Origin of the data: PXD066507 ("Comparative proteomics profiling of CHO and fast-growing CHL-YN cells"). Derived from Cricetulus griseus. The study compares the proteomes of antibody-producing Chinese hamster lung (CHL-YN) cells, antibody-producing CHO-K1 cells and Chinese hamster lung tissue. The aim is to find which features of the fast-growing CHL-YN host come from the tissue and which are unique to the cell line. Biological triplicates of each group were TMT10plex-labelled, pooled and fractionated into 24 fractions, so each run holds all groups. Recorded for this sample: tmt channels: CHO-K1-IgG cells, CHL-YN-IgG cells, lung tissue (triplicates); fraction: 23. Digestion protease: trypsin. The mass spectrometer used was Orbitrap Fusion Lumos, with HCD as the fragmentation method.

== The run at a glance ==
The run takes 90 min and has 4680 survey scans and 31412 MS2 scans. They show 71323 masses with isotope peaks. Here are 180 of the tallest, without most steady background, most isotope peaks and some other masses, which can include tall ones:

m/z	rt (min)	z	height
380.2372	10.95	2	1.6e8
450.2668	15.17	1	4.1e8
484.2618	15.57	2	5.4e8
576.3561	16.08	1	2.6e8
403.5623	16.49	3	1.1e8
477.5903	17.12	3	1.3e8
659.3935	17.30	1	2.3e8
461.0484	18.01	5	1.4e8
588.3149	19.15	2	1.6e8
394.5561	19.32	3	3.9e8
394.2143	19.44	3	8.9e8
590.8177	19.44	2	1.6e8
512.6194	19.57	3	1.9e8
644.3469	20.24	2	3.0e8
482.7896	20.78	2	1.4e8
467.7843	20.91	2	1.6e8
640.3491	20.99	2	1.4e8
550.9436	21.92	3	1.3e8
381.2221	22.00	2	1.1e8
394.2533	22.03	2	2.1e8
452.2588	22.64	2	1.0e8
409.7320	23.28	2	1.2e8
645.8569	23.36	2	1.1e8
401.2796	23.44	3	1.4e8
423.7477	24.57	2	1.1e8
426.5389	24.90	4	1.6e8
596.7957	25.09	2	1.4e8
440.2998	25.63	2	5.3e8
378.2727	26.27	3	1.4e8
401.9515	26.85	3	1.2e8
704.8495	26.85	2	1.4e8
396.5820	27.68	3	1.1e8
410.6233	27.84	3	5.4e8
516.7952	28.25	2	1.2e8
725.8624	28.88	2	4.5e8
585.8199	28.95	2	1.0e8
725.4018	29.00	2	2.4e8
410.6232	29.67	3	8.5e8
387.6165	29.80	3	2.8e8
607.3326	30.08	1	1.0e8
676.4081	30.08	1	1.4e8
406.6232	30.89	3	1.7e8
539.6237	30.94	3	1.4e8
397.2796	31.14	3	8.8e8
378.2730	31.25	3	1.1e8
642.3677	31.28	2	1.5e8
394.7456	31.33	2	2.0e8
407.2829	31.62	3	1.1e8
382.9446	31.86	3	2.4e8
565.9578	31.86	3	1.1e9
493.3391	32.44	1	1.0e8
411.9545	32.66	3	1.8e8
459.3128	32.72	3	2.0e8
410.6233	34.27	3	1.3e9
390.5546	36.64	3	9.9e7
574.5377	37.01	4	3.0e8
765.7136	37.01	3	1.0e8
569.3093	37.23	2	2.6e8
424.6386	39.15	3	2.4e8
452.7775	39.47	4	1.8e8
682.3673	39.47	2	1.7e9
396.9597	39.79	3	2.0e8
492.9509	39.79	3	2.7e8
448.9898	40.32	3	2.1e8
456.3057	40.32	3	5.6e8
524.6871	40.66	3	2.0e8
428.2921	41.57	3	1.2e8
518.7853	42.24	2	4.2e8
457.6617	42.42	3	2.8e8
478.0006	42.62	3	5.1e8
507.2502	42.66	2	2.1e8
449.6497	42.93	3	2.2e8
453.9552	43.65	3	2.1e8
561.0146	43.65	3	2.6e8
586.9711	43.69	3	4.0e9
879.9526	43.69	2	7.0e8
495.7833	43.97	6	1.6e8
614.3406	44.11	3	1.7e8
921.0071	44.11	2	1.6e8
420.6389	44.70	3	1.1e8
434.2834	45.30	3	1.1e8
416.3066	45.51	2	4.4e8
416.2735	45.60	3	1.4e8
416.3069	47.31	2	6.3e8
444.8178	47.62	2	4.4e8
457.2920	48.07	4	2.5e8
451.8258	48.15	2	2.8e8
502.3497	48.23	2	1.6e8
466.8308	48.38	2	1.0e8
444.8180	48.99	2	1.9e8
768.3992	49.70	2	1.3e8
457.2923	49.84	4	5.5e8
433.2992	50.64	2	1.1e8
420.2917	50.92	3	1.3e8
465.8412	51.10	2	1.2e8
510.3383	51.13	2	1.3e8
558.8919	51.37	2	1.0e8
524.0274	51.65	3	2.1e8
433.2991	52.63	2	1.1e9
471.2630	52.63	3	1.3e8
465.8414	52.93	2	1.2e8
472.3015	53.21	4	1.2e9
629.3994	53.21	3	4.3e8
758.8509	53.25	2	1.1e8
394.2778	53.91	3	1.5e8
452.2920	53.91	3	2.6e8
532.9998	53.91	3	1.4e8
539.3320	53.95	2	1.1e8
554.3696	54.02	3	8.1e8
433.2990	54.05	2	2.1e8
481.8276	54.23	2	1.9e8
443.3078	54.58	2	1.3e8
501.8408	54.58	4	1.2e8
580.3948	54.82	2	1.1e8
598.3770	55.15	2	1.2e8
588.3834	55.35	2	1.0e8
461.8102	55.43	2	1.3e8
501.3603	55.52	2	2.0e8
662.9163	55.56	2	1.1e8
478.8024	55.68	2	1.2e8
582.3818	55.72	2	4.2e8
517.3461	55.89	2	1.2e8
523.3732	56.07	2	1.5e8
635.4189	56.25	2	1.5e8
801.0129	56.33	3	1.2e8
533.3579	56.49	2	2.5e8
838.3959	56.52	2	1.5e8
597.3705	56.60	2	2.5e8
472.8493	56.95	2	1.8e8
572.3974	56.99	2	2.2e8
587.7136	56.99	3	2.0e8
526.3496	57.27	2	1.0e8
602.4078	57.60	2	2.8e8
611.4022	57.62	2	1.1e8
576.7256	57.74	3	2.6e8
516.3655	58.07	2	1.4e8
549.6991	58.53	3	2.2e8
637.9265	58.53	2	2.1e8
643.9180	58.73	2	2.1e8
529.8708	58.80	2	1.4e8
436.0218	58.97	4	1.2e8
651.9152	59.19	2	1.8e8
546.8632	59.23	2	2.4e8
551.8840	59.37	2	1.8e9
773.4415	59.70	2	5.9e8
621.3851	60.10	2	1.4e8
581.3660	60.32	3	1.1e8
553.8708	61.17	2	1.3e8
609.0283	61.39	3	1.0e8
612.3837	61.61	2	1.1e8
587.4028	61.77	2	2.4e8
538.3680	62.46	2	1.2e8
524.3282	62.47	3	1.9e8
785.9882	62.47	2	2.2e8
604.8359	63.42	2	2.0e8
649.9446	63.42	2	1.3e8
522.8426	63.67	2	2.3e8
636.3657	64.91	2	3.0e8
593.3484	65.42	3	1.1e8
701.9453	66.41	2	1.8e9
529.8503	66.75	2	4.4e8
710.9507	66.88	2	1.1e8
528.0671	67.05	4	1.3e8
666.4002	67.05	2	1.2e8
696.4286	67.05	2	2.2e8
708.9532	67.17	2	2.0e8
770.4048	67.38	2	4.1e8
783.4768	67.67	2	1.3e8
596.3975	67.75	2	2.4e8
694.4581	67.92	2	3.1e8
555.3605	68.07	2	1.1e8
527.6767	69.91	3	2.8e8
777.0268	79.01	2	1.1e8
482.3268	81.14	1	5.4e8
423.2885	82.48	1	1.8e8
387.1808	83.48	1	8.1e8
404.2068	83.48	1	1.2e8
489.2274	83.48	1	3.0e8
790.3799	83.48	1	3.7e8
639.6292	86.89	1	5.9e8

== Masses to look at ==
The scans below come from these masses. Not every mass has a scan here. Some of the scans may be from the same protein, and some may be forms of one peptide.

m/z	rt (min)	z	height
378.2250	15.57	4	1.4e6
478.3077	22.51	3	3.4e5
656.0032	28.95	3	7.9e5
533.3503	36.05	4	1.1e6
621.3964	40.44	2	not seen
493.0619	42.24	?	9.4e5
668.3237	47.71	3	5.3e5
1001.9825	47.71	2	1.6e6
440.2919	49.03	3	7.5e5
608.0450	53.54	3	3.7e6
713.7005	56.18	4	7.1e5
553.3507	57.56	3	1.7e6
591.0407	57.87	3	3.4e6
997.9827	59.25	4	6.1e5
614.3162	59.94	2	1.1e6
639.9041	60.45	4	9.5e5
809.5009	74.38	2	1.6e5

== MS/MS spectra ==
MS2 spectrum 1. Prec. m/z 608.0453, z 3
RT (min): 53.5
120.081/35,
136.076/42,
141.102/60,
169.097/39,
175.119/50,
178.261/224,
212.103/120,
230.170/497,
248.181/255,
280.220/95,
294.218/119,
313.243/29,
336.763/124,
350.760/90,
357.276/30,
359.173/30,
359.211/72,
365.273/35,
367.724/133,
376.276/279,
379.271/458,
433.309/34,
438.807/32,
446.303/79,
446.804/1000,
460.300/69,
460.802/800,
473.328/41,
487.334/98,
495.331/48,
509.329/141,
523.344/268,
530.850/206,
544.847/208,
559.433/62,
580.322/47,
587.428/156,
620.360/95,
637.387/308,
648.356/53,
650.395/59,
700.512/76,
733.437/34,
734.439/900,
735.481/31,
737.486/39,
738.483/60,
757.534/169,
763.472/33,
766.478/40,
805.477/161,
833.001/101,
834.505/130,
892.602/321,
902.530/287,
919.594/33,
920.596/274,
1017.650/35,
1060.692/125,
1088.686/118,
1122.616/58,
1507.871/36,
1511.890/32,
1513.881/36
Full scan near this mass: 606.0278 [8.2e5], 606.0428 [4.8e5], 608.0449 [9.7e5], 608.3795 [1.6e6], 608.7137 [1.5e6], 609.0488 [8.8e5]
What each peak is: 120.081 (immonium F); 136.076 (immonium Y); 141.102 (int PA-CO); 169.097 (int PA); 212.103 (int PN); 230.170 (tag ion); 294.218 (b1++); 350.760 (b2++); 359.173 (int PNF); 359.211 (y4-NH3++); 367.724 (y4++); 376.276 (y1+); 379.271 (b3++); 460.802 (b4++); 509.329 (b5++); 523.344 (y2+); 544.847 (b6++); 559.433 (a1+); 587.428 (b1+); 620.360 (y3-NH3+); 637.387 (y3+); 650.395 (b8++); 700.512 (b2+); 734.439 (y4+); 757.534 (b3+); 805.477 (y5+); 892.602 (a4+); 902.530 (y6+); 920.596 (b4+); 1017.650 (b5+); 1060.692 (a6+); 1088.686 (b6+); 1122.616 (y8+)
Proposed peptide: [+229.1629]-K[+229.1629]IGYPAPNFK[+229.1629] (99%)
From: Peroxiredoxin-1 (PRDX1, Q9JKY1)

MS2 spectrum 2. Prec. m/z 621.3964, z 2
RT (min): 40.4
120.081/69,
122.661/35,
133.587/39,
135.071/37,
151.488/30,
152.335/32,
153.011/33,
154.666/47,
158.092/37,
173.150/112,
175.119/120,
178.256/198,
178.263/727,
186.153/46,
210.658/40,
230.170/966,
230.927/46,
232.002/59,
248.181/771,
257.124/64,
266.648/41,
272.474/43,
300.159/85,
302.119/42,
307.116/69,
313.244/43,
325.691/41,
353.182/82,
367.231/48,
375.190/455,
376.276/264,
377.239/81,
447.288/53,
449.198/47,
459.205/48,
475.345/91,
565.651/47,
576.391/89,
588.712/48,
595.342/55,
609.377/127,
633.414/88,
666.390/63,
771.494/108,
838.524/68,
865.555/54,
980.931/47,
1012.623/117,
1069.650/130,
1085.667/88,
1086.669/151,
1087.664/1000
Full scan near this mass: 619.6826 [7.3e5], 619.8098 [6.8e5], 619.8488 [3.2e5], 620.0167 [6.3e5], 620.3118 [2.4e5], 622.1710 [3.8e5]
What each peak is: none
Proposed peptide: no confident match

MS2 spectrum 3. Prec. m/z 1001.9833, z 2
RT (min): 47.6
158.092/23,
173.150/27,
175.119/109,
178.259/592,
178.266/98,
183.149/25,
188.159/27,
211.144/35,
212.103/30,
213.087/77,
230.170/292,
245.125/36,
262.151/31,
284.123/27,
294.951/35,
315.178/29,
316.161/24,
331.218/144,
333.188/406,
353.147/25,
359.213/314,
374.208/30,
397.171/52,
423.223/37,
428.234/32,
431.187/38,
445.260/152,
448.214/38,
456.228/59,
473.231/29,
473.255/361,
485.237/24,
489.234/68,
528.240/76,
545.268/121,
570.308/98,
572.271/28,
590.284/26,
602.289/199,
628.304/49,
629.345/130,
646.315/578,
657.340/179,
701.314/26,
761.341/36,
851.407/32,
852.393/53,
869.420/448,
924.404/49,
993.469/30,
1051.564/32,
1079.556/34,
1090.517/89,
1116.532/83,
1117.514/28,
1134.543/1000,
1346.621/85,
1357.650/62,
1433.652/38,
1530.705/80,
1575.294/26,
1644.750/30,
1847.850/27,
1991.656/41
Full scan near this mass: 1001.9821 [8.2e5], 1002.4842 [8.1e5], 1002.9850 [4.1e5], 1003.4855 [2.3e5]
What each peak is: 158.092 (y1-NH3+); 175.119 (y1+); 183.149 (int PL-CO); 211.144 (int PL); 212.103 (int NP); 213.087 (int PD); 230.170 (tag ion); 245.125 (y2-NH3+); 262.151 (y2+); 284.123 (int PDA); 315.178 (y3-H2O+); 316.161 (y3-NH3+); 331.218 (a1+); 333.188 (y3+); 359.213 (b1+); 374.208 (int PLY); 397.171 (int PSPD); 423.223 (int PDPL); 431.187 (y4-NH3+); 445.260 (a2+); 448.214 (y4+); 456.228 (b2-NH3+); 473.255 (b2+); 489.234 (int DPLY); 528.240 (y5-NH3+); 545.268 (y5+); 570.308 (b3+); 590.284 (int PLYDT); 628.304 (y6-H2O+); 629.345 (a4+); 646.315 (y6+); 657.340 (b4+); 701.314 (int PDPLYD); 761.341 (y7+); 851.407 (b6-H2O+); 852.393 (b6-NH3+); 869.420 (b6+); 924.404 (y8+); 993.469 (p-NH3++); 1051.564 (a8+); 1079.556 (b8+); 1116.532 (y10-H2O+); 1117.514 (y10-NH3+); 1134.543 (y10+); 1346.621 (y12+); 1357.650 (b10+); 1433.652 (y13+); 1530.705 (y14+); 1644.750 (y15+)
Proposed peptide: [+229.1629]-ENPSPDPLYDTPDASR (99%)
From: Ras and Rab interactor 1 isoform X1 (Rin1, A0A9J7JI46)

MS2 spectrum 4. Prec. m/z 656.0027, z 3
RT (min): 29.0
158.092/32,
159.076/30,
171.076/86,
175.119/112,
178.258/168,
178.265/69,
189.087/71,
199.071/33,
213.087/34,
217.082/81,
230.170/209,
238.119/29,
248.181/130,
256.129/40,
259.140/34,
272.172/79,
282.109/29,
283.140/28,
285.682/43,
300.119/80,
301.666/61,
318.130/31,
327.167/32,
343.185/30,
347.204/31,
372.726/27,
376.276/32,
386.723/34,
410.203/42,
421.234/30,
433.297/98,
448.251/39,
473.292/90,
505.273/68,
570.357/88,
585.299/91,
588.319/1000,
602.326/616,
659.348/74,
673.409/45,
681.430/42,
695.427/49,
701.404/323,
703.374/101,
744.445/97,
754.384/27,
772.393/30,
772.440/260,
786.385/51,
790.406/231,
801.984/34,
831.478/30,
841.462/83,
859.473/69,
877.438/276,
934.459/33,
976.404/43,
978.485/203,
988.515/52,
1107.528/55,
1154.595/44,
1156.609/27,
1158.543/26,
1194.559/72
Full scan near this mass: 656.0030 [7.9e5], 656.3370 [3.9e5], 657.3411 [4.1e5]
What each peak is: 158.092 (y1-NH3+); 159.076 (int AS); 171.076 (int TS-H2O); 175.119 (y1+); 189.087 (int TS); 199.071 (int SE-H2O); 217.082 (int SE); 230.170 (tag ion); 238.119 (int TPG-H2O); 256.129 (int TPG); 259.140 (y2-NH3+); 300.119 (int SET-H2O); 301.666 (y6++); 318.130 (int SET); 327.167 (int PGTA); 343.185 (y7-H2O++); 347.204 (y3+); 386.723 (b5++); 421.234 (b6-H2O++); 448.251 (y4+); 473.292 (b2+); 505.273 (y5+); 585.299 (y6-NH3+); 588.319 (b3+); 602.326 (y6+); 673.409 (a4+); 701.404 (b4+); 703.374 (y7+); 744.445 (a5+); 772.393 (y8-H2O+); 772.440 (b5+); 790.406 (y8+); 831.478 (a6+); 841.462 (b6-H2O+); 859.473 (b6+); 877.438 (y9+); 978.485 (y10+); 988.515 (b7+); 1107.528 (y11+); 1194.559 (y12+)
Proposed peptide: K[+229.1629]DDLASETSSTPGTATR (95%)
From: Ribosomal L1 domain-containing protein 1 (Rsl1d1, G3GWL7)

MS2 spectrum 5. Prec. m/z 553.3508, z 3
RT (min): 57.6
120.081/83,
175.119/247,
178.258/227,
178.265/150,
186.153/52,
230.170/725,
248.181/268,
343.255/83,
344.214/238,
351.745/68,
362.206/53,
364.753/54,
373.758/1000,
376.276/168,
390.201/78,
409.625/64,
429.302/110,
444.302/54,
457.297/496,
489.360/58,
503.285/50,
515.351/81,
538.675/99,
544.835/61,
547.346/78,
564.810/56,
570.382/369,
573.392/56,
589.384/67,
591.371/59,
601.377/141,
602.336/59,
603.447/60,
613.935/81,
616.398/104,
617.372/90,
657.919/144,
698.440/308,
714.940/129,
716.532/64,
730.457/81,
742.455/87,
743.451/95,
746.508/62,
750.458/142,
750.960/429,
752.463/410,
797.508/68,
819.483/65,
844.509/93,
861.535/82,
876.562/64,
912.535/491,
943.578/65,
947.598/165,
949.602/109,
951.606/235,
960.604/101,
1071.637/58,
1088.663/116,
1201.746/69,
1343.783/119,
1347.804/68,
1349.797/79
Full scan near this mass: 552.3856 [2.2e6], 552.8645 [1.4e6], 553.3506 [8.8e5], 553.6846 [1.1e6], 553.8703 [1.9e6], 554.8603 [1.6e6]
What each peak is: 175.119 (y1+); 230.170 (tag ion); 344.214 (b1+); 364.753 (y4-H2O++); 373.758 (y4++); 429.302 (a2+); 457.297 (b2+); 515.351 (y2-NH3+); 544.835 (y7++); 547.346 (p-H2O+++); 570.382 (b3+); 601.377 (y8++); 616.398 (y3-NH3+); 657.919 (y9++); 698.440 (b4+); 746.508 (y4+); 797.508 (b5+); 844.509 (y5-NH3+); 861.535 (y5+); 912.535 (b6+); 943.578 (y6-NH3+); 960.604 (y6+); 1071.637 (y7-NH3+); 1088.663 (y7+); 1201.746 (y8+)
Proposed peptide: [+229.1629]-NLLQVDLTK[+229.1629]R (99%)
From: cAMP-dependent protein kinase catalytic subunit alpha (PRKACA, P25321) (or a close relative)

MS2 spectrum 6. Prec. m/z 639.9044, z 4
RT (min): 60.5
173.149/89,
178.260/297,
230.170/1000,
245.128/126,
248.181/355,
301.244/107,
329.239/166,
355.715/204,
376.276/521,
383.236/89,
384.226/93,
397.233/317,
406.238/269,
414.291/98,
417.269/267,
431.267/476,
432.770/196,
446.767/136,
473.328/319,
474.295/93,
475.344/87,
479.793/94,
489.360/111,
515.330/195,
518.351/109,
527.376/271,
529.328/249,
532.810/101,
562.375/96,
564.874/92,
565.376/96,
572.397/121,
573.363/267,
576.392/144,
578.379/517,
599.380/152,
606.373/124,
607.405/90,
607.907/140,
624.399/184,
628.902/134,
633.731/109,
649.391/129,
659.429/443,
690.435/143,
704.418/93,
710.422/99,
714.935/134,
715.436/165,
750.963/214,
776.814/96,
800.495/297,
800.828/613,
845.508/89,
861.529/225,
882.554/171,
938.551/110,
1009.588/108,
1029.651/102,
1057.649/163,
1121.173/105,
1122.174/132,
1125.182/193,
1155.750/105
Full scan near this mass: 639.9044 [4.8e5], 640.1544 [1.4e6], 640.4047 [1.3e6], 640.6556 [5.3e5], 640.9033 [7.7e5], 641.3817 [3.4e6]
What each peak is: 230.170 (tag ion); 301.244 (a1+); 329.239 (b1+); 376.276 (y1+); 475.344 (y2+); 562.375 (y3+); 564.874 (b6++); 565.376 (b6++ isotope); 659.429 (y4+); 714.935 (y8++); 715.436 (y8++ isotope); 845.508 (y5+)
Proposed peptide: [+229.1629]-VLSEK[+229.1629]LPEK[+229.1629]WPSVK[+229.1629] (90%)
From: Ribosomal L1 domain-containing protein 1 (Rsl1d1, G3GWL7)

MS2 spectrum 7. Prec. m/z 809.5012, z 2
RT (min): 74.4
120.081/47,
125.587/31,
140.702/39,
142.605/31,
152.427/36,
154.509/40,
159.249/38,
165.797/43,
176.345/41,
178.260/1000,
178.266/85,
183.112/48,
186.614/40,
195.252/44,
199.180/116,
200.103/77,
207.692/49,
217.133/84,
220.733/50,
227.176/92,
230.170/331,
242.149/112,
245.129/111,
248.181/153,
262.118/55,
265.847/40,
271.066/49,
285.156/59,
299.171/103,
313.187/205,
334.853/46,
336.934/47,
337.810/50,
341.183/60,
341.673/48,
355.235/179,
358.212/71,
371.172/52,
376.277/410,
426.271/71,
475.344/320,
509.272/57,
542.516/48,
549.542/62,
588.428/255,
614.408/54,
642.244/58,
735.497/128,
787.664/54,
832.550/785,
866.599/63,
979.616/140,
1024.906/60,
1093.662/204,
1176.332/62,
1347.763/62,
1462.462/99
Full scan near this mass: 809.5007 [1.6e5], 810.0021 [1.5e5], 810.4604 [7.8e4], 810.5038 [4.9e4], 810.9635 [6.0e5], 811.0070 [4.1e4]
What each peak is: 120.081 (immonium F); 199.180 (a2+); 200.103 (int QA); 217.133 (int FP-CO); 227.176 (b2+); 230.170 (tag ion); 242.149 (int LQ); 245.129 (int FP); 262.118 (int NF); 285.156 (int AVN); 299.171 (int QAV); 313.187 (int LQA); 355.235 (b3+); 358.212 (int PFL); 376.277 (y1+); 426.271 (b4+); 475.344 (y2+); 588.428 (y3+); 735.497 (y4+); 832.550 (y5+); 979.616 (y6+); 1093.662 (y7+)
Proposed peptide: ILQAVNFPFLVK[+229.1629] (99%)
From: cAMP-dependent protein kinase catalytic subunit alpha (PRKACA, P25321)

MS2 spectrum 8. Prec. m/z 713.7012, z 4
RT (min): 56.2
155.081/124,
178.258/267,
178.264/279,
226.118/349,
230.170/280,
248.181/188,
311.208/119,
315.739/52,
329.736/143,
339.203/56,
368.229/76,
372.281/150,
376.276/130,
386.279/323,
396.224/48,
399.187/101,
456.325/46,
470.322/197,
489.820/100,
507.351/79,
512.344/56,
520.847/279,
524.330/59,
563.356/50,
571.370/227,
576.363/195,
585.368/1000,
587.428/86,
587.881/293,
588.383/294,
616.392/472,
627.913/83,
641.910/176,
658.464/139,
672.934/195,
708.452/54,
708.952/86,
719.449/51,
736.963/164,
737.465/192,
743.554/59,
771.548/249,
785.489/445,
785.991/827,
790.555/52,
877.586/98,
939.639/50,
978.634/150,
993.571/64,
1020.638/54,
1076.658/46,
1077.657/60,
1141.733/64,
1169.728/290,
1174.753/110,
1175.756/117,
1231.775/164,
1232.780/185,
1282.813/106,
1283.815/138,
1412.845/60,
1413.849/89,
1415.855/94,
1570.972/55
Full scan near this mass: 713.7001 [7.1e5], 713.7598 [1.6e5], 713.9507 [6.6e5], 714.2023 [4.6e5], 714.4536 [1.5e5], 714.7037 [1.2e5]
What each peak is: 155.081 (int PG); 226.118 (int PGA); 230.170 (tag ion); 329.736 (b2++); 339.203 (int IPGA); 376.276 (y1+); 386.279 (b3++); 396.224 (int PGALG); 399.187 (int PATE); 470.322 (b5++); 489.820 (y5++); 520.847 (b6++); 576.363 (b7-H2O++); 585.368 (b7++); 587.428 (b1+); 587.881 (y7++); 588.383 (y7++ isotope); 616.392 (y8++); 641.910 (b8++); 658.464 (b2+); 672.934 (y9++); 708.452 (y10++); 708.952 (y10++ isotope); 736.963 (y11++); 737.465 (y11++ isotope); 743.554 (a3+); 771.548 (b3+); 785.489 (y12++); 785.991 (y12++ isotope); 790.555 (y3+); 877.586 (y4+); 939.639 (b5+); 978.634 (y5+); 1141.733 (a7+); 1169.728 (b7+); 1174.753 (y7+); 1175.756 (y7+ isotope); 1231.775 (y8+); 1232.780 (y8+ isotope); 1282.813 (b8+); 1283.815 (b8+ isotope)
Proposed peptide: [+229.1629]-K[+229.1629]ALPATEIPGALGPVTSGK[+229.1629]K[+229.1629] (99%)
From: Ribosomal L1 domain-containing protein 1 (Rsl1d1, G3GWL7)

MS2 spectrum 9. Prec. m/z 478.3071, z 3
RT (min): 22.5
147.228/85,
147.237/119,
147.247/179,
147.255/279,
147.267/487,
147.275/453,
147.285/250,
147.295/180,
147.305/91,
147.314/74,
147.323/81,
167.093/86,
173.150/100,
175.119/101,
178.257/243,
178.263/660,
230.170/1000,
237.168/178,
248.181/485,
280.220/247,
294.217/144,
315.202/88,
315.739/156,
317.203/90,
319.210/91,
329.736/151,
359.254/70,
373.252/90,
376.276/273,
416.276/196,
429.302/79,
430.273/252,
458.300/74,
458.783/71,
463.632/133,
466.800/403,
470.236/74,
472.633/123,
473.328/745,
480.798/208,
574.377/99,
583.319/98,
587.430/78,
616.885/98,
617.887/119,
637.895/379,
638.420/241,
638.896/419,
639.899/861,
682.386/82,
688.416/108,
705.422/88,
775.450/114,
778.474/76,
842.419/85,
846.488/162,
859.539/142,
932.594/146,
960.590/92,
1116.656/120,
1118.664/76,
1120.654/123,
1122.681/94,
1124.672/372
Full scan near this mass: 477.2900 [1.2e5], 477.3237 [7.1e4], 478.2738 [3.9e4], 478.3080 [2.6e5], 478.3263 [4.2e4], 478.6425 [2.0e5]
What each peak is: 230.170 (tag ion); 237.168 (y2++); 294.217 (b1++); 329.736 (b2++); 373.252 (b3++); 376.276 (y1+); 430.273 (b4++); 472.633 (p-NH3+++); 473.328 (y2+); 480.798 (b5++); 574.377 (y3+); 587.430 (b1+); 688.416 (y4+); 775.450 (y5+); 846.488 (y6+); 859.539 (b4+); 932.594 (a5+); 960.590 (b5+)
Proposed peptide: [+229.1629]-K[+229.1629]ASNTPK[+229.1629] (99%)
From: Ribosomal L1 domain-containing protein 1 (Rsl1d1, G3GWL7)

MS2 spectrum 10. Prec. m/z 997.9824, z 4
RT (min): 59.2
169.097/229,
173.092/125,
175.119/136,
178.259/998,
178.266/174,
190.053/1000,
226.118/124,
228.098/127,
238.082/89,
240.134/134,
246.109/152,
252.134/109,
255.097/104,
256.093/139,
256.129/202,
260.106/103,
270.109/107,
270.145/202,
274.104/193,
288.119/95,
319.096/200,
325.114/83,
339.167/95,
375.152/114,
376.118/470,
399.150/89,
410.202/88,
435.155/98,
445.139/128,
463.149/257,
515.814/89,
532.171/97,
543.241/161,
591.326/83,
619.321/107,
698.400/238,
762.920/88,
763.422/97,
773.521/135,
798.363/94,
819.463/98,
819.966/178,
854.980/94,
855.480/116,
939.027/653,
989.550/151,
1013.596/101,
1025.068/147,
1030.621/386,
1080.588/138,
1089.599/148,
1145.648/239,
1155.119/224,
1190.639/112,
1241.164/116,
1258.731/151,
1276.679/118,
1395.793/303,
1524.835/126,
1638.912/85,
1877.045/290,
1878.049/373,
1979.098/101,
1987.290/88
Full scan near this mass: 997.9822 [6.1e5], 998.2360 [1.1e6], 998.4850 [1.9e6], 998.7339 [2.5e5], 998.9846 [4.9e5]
What each peak is: 169.097 (int PA); 173.092 (int AT); 175.119 (y1+); 190.053 (b1+); 228.098 (int SSA-H2O); 240.134 (int PAA); 246.109 (int SSA); 252.134 (int PAT-H2O); 255.097 (b2-CH4SO+); 256.093 (int EGS-H2O); 256.129 (int ASP); 260.106 (int MQ); 270.109 (int ADT-H2O); 270.145 (int PAT); 274.104 (int EGS); 288.119 (int ADT); 319.096 (b2+); 375.152 (int TSAD); 376.118 (b3+); 399.150 (b4-CH4SO+); 435.155 (a4+); 445.139 (b4-H2O+); 463.149 (b4+); 515.814 (y6++); 532.171 (b5-H2O+); 543.241 (int PATSAD); 619.321 (int PAALEH); 698.400 (y9++); 762.920 (y10++); 763.422 (y10++ isotope); 773.521 (y4+); 819.463 (y11++); 819.966 (y11++ isotope); 854.980 (y12++); 855.480 (y12++ isotope); 939.027 (y14++); 989.550 (y15++); 1013.596 (y6-NH3+); 1025.068 (y16++); 1030.621 (y6+); 1080.588 (y17-NH3++); 1145.648 (y7+); 1258.731 (y8+); 1395.793 (y9+); 1524.835 (y10+); 1877.045 (y14+); 1878.049 (y14+ isotope)
Proposed peptide: [+42.0106]-M[+15.9949]EGSSSASPATSADTATAMQATPAALEHLDQEQIK[+229.1629]R (90%)
From: Ribosomal L1 domain-containing protein 1 (Rsl1d1, G3GWL7)

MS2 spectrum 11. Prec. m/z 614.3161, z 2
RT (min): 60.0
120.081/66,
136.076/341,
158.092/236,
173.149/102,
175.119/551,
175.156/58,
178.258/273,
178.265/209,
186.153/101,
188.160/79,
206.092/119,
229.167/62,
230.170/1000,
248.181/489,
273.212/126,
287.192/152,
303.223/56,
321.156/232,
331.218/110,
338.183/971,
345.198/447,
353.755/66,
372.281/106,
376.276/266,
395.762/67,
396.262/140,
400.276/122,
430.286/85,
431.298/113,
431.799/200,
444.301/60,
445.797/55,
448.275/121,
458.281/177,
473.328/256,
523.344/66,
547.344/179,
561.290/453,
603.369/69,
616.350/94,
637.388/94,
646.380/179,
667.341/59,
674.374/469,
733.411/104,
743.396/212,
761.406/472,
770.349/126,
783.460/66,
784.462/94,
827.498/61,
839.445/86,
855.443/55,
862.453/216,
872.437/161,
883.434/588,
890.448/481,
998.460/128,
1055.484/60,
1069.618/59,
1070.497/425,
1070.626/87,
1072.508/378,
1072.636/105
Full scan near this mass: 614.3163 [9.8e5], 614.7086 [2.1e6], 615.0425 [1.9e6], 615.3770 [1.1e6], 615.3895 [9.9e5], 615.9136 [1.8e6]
What each peak is: 136.076 (immonium Y); 158.092 (y1-NH3+); 175.119 (y1+); 230.170 (tag ion); 321.156 (y2-NH3+); 338.183 (y2+); 345.198 (b1+); 430.286 (a2+); 458.281 (b2+); 561.290 (b3+); 646.380 (a4+); 667.341 (y5+); 674.374 (b4+); 733.411 (a5+); 743.396 (b5-H2O+); 761.406 (b5+); 770.349 (y6+); 862.453 (a6+); 872.437 (b6-H2O+); 883.434 (y7+); 890.448 (b6+)
Proposed peptide: [+229.1629]-DICLSEYR (99%)
From: Peroxiredoxin-1 (PRDX1, Q9JKY1)

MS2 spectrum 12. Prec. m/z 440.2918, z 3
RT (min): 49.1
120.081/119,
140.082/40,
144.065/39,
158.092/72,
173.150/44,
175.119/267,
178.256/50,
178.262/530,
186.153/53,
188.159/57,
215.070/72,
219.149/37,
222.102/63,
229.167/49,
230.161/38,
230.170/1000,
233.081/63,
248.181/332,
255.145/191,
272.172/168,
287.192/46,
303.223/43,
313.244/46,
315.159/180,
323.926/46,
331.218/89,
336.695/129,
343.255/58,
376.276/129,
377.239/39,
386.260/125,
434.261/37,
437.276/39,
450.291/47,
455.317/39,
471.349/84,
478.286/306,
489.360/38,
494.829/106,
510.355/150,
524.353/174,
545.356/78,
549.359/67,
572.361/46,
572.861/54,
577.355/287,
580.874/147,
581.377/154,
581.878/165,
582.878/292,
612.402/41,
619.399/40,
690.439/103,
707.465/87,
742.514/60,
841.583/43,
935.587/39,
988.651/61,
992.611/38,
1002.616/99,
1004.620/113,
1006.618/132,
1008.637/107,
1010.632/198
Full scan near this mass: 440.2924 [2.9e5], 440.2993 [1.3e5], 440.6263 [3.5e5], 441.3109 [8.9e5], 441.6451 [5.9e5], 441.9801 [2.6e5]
What each peak is: 120.081 (immonium F); 158.092 (y1-NH3+); 175.119 (y1+); 230.170 (tag ion); 255.145 (y2-NH3+); 272.172 (y2+); 303.223 (a1+); 331.218 (b1+); 450.291 (a2+); 478.286 (b2+); 494.829 (y6++); 524.353 (b5++); 549.359 (a3+); 577.355 (b3+); 612.402 (y3-NH3+); 690.439 (b4+); 742.514 (y4+); 841.583 (y5+); 988.651 (y6+)
Proposed peptide: [+229.1629]-TFVLK[+229.1629]PR (99%)
From: Nitric oxide associated 1 (A0A8C2MNI6)

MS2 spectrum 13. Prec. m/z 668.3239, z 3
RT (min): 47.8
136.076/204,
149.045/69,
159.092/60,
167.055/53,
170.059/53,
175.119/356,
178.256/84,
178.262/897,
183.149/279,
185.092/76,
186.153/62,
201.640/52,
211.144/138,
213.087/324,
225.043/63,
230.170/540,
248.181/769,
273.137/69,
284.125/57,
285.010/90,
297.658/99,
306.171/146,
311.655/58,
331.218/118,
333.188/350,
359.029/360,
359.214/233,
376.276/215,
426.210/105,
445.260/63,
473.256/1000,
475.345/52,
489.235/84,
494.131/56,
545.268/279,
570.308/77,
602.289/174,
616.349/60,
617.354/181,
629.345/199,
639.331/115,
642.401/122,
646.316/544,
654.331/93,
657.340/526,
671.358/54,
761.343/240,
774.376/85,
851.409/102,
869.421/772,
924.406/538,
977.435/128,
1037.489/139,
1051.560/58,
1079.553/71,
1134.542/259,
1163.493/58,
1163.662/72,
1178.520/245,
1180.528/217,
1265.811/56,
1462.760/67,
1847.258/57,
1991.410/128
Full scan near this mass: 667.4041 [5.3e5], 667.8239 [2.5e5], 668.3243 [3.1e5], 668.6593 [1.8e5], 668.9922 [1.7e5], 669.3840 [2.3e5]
Same neutral mass as scan 3, at another charge and at about the same time. Recurring here: scan 3's b8+, y1+, y3+, y5+, y6+, y7+, y8+ and y10+.
What each peak is: 136.076 (immonium Y); 175.119 (y1+); 183.149 (int PL-CO); 185.092 (int PS); 211.144 (int PL); 213.087 (int PD); 230.170 (tag ion); 273.137 (y5++); 284.125 (int PDA); 331.218 (a1+); 333.188 (y3+); 359.214 (b1+); 445.260 (a2+); 473.256 (b2+); 489.235 (int DPLY); 545.268 (y5+); 570.308 (b3+); 629.345 (a4+); 639.331 (b4-H2O+); 646.316 (y6+); 657.340 (b4+); 761.343 (y7+); 851.409 (b6-H2O+); 869.421 (b6+); 924.406 (y8+); 1037.489 (y9+); 1051.560 (a8+); 1079.553 (b8+); 1134.542 (y10+)
Proposed peptide: [+229.1629]-ENPSPDPLYDTPDASR (99%)
From: Ras and Rab interactor 1 isoform X1 (Rin1, A0A9J7JI46)

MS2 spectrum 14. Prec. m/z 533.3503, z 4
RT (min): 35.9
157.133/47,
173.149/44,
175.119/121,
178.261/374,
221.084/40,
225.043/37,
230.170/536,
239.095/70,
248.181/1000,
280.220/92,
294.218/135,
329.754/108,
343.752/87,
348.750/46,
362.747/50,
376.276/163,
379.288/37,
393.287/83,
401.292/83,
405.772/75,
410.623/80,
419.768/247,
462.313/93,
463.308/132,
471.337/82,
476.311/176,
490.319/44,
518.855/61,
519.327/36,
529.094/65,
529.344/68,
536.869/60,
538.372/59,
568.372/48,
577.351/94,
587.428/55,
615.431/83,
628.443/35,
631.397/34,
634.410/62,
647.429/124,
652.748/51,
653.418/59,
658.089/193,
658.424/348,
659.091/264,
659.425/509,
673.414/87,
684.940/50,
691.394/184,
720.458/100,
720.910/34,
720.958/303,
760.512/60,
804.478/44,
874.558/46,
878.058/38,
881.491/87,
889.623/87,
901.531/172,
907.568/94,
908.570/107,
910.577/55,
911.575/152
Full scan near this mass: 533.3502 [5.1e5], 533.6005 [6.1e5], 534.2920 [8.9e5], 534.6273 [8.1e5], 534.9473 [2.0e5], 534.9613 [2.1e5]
What each peak is: 230.170 (tag ion); 294.218 (b1++); 343.752 (b2++); 376.276 (y1+); 393.287 (b3++); 410.623 (b5+++); 490.319 (y2+); 529.094 (p-NH3++++); 529.344 (p-NH3++++ isotope); 577.351 (y3+); 587.428 (b1+); 615.431 (b5++); 673.414 (y8++); 691.394 (y4+); 804.478 (y5+); 878.058 (b10++); 901.531 (y6+)
Proposed peptide: [+229.1629]-K[+229.1629]VVSK[+229.1629]PINSNK[+229.1629] (99%)
From: DENN domain-containing protein 4C isoform X3 (Dennd4c, A0A9J7FFS4)

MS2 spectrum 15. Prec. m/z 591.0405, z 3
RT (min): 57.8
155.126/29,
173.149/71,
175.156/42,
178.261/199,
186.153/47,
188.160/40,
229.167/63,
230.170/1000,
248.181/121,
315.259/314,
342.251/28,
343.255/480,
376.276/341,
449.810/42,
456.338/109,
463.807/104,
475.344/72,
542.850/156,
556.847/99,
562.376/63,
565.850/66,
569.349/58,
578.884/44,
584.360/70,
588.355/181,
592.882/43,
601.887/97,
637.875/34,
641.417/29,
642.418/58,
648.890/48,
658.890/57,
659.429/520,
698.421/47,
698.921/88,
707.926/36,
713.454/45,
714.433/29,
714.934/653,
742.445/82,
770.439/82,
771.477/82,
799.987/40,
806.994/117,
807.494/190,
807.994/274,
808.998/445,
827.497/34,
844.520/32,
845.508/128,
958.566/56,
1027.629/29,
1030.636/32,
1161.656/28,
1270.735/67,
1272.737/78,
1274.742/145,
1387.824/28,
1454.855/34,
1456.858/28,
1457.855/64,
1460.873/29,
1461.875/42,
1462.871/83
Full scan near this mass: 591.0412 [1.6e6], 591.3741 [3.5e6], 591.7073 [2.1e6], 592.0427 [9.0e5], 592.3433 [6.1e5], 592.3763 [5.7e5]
Relative to scan 6, the neutral mass is about 785.49 Da lighter. The peaks in common include scan 6's y1+, y2+, y3+, y4+, y5+ and y8++.
What each peak is: 230.170 (tag ion); 315.259 (a1+); 343.255 (b1+); 376.276 (y1+); 463.807 (b4++); 475.344 (y2+); 556.847 (b5++); 562.376 (y3+); 569.349 (b3+); 584.360 (int PEK[+229.1629]); 592.882 (y6-H2O++); 601.887 (y6++); 641.417 (y4-H2O+); 648.890 (b7++); 659.429 (y4+); 698.421 (b8++); 714.934 (y8++); 770.439 (int PEK[+229.1629]W); 827.497 (y5-H2O+); 845.508 (y5+)
Proposed peptide: [+229.1629]-LPEK[+229.1629]WPSVK[+229.1629] (99%)
From: Ribosomal L1 domain-containing protein 1 (Rsl1d1, G3GWL7)

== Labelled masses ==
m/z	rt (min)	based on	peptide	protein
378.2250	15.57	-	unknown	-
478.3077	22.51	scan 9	[+229.1629]-K[+229.1629]ASNTPK[+229.1629]	Rsl1d1
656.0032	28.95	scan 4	K[+229.1629]DDLASETSSTPGTATR	Rsl1d1
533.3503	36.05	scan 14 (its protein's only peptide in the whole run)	[+229.1629]-K[+229.1629]VVSK[+229.1629]PINSNK[+229.1629]	Dennd4c (rests on one peptide)
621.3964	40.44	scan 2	unknown	-
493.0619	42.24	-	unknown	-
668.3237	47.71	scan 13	[+229.1629]-ENPSPDPLYDTPDASR	Rin1
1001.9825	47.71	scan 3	[+229.1629]-ENPSPDPLYDTPDASR	Rin1
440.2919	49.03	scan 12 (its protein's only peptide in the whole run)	[+229.1629]-TFVLK[+229.1629]PR	Nitric oxide associated 1 (A0A8C2MNI6) (rests on one peptide)
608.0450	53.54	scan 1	[+229.1629]-K[+229.1629]IGYPAPNFK[+229.1629]	PRDX1
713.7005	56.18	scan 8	[+229.1629]-K[+229.1629]ALPATEIPGALGPVTSGK[+229.1629]K[+229.1629]	Rsl1d1
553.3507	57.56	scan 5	[+229.1629]-NLLQVDLTK[+229.1629]R	PRKACA (or a close relative)
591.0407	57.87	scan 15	[+229.1629]-LPEK[+229.1629]WPSVK[+229.1629]	Rsl1d1
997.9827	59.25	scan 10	[+42.0106]-M[+15.9949]EGSSSASPATSADTATAMQATPAALEHLDQEQIK[+229.1629]R	Rsl1d1
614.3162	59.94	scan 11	[+229.1629]-DICLSEYR	PRDX1
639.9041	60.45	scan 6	[+229.1629]-VLSEK[+229.1629]LPEK[+229.1629]WPSVK[+229.1629]	Rsl1d1
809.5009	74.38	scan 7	ILQAVNFPFLVK[+229.1629]	PRKACA

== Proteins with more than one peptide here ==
- Scans 1 and 11: 2 peptides of Peroxiredoxin-1 (PRDX1, Q9JKY1). These scans cover residues 7-16 and 28-35 of its 199 residues.
- Scans 4, 6, 8, 9, 10 and 15: 6 peptides of Ribosomal L1 domain-containing protein 1 (Rsl1d1, G3GWL7). These scans cover residues 1-36, 232-245, 306-322, 387-406 and 426-432 of its 442 residues.
- Scans 5 and 7: 2 peptides of cAMP-dependent protein kinase catalytic subunit alpha (PRKACA, P25321). These scans cover residues 95-106 and 272-281 of its 351 residues. 1 of the peptides could also come from a close relative.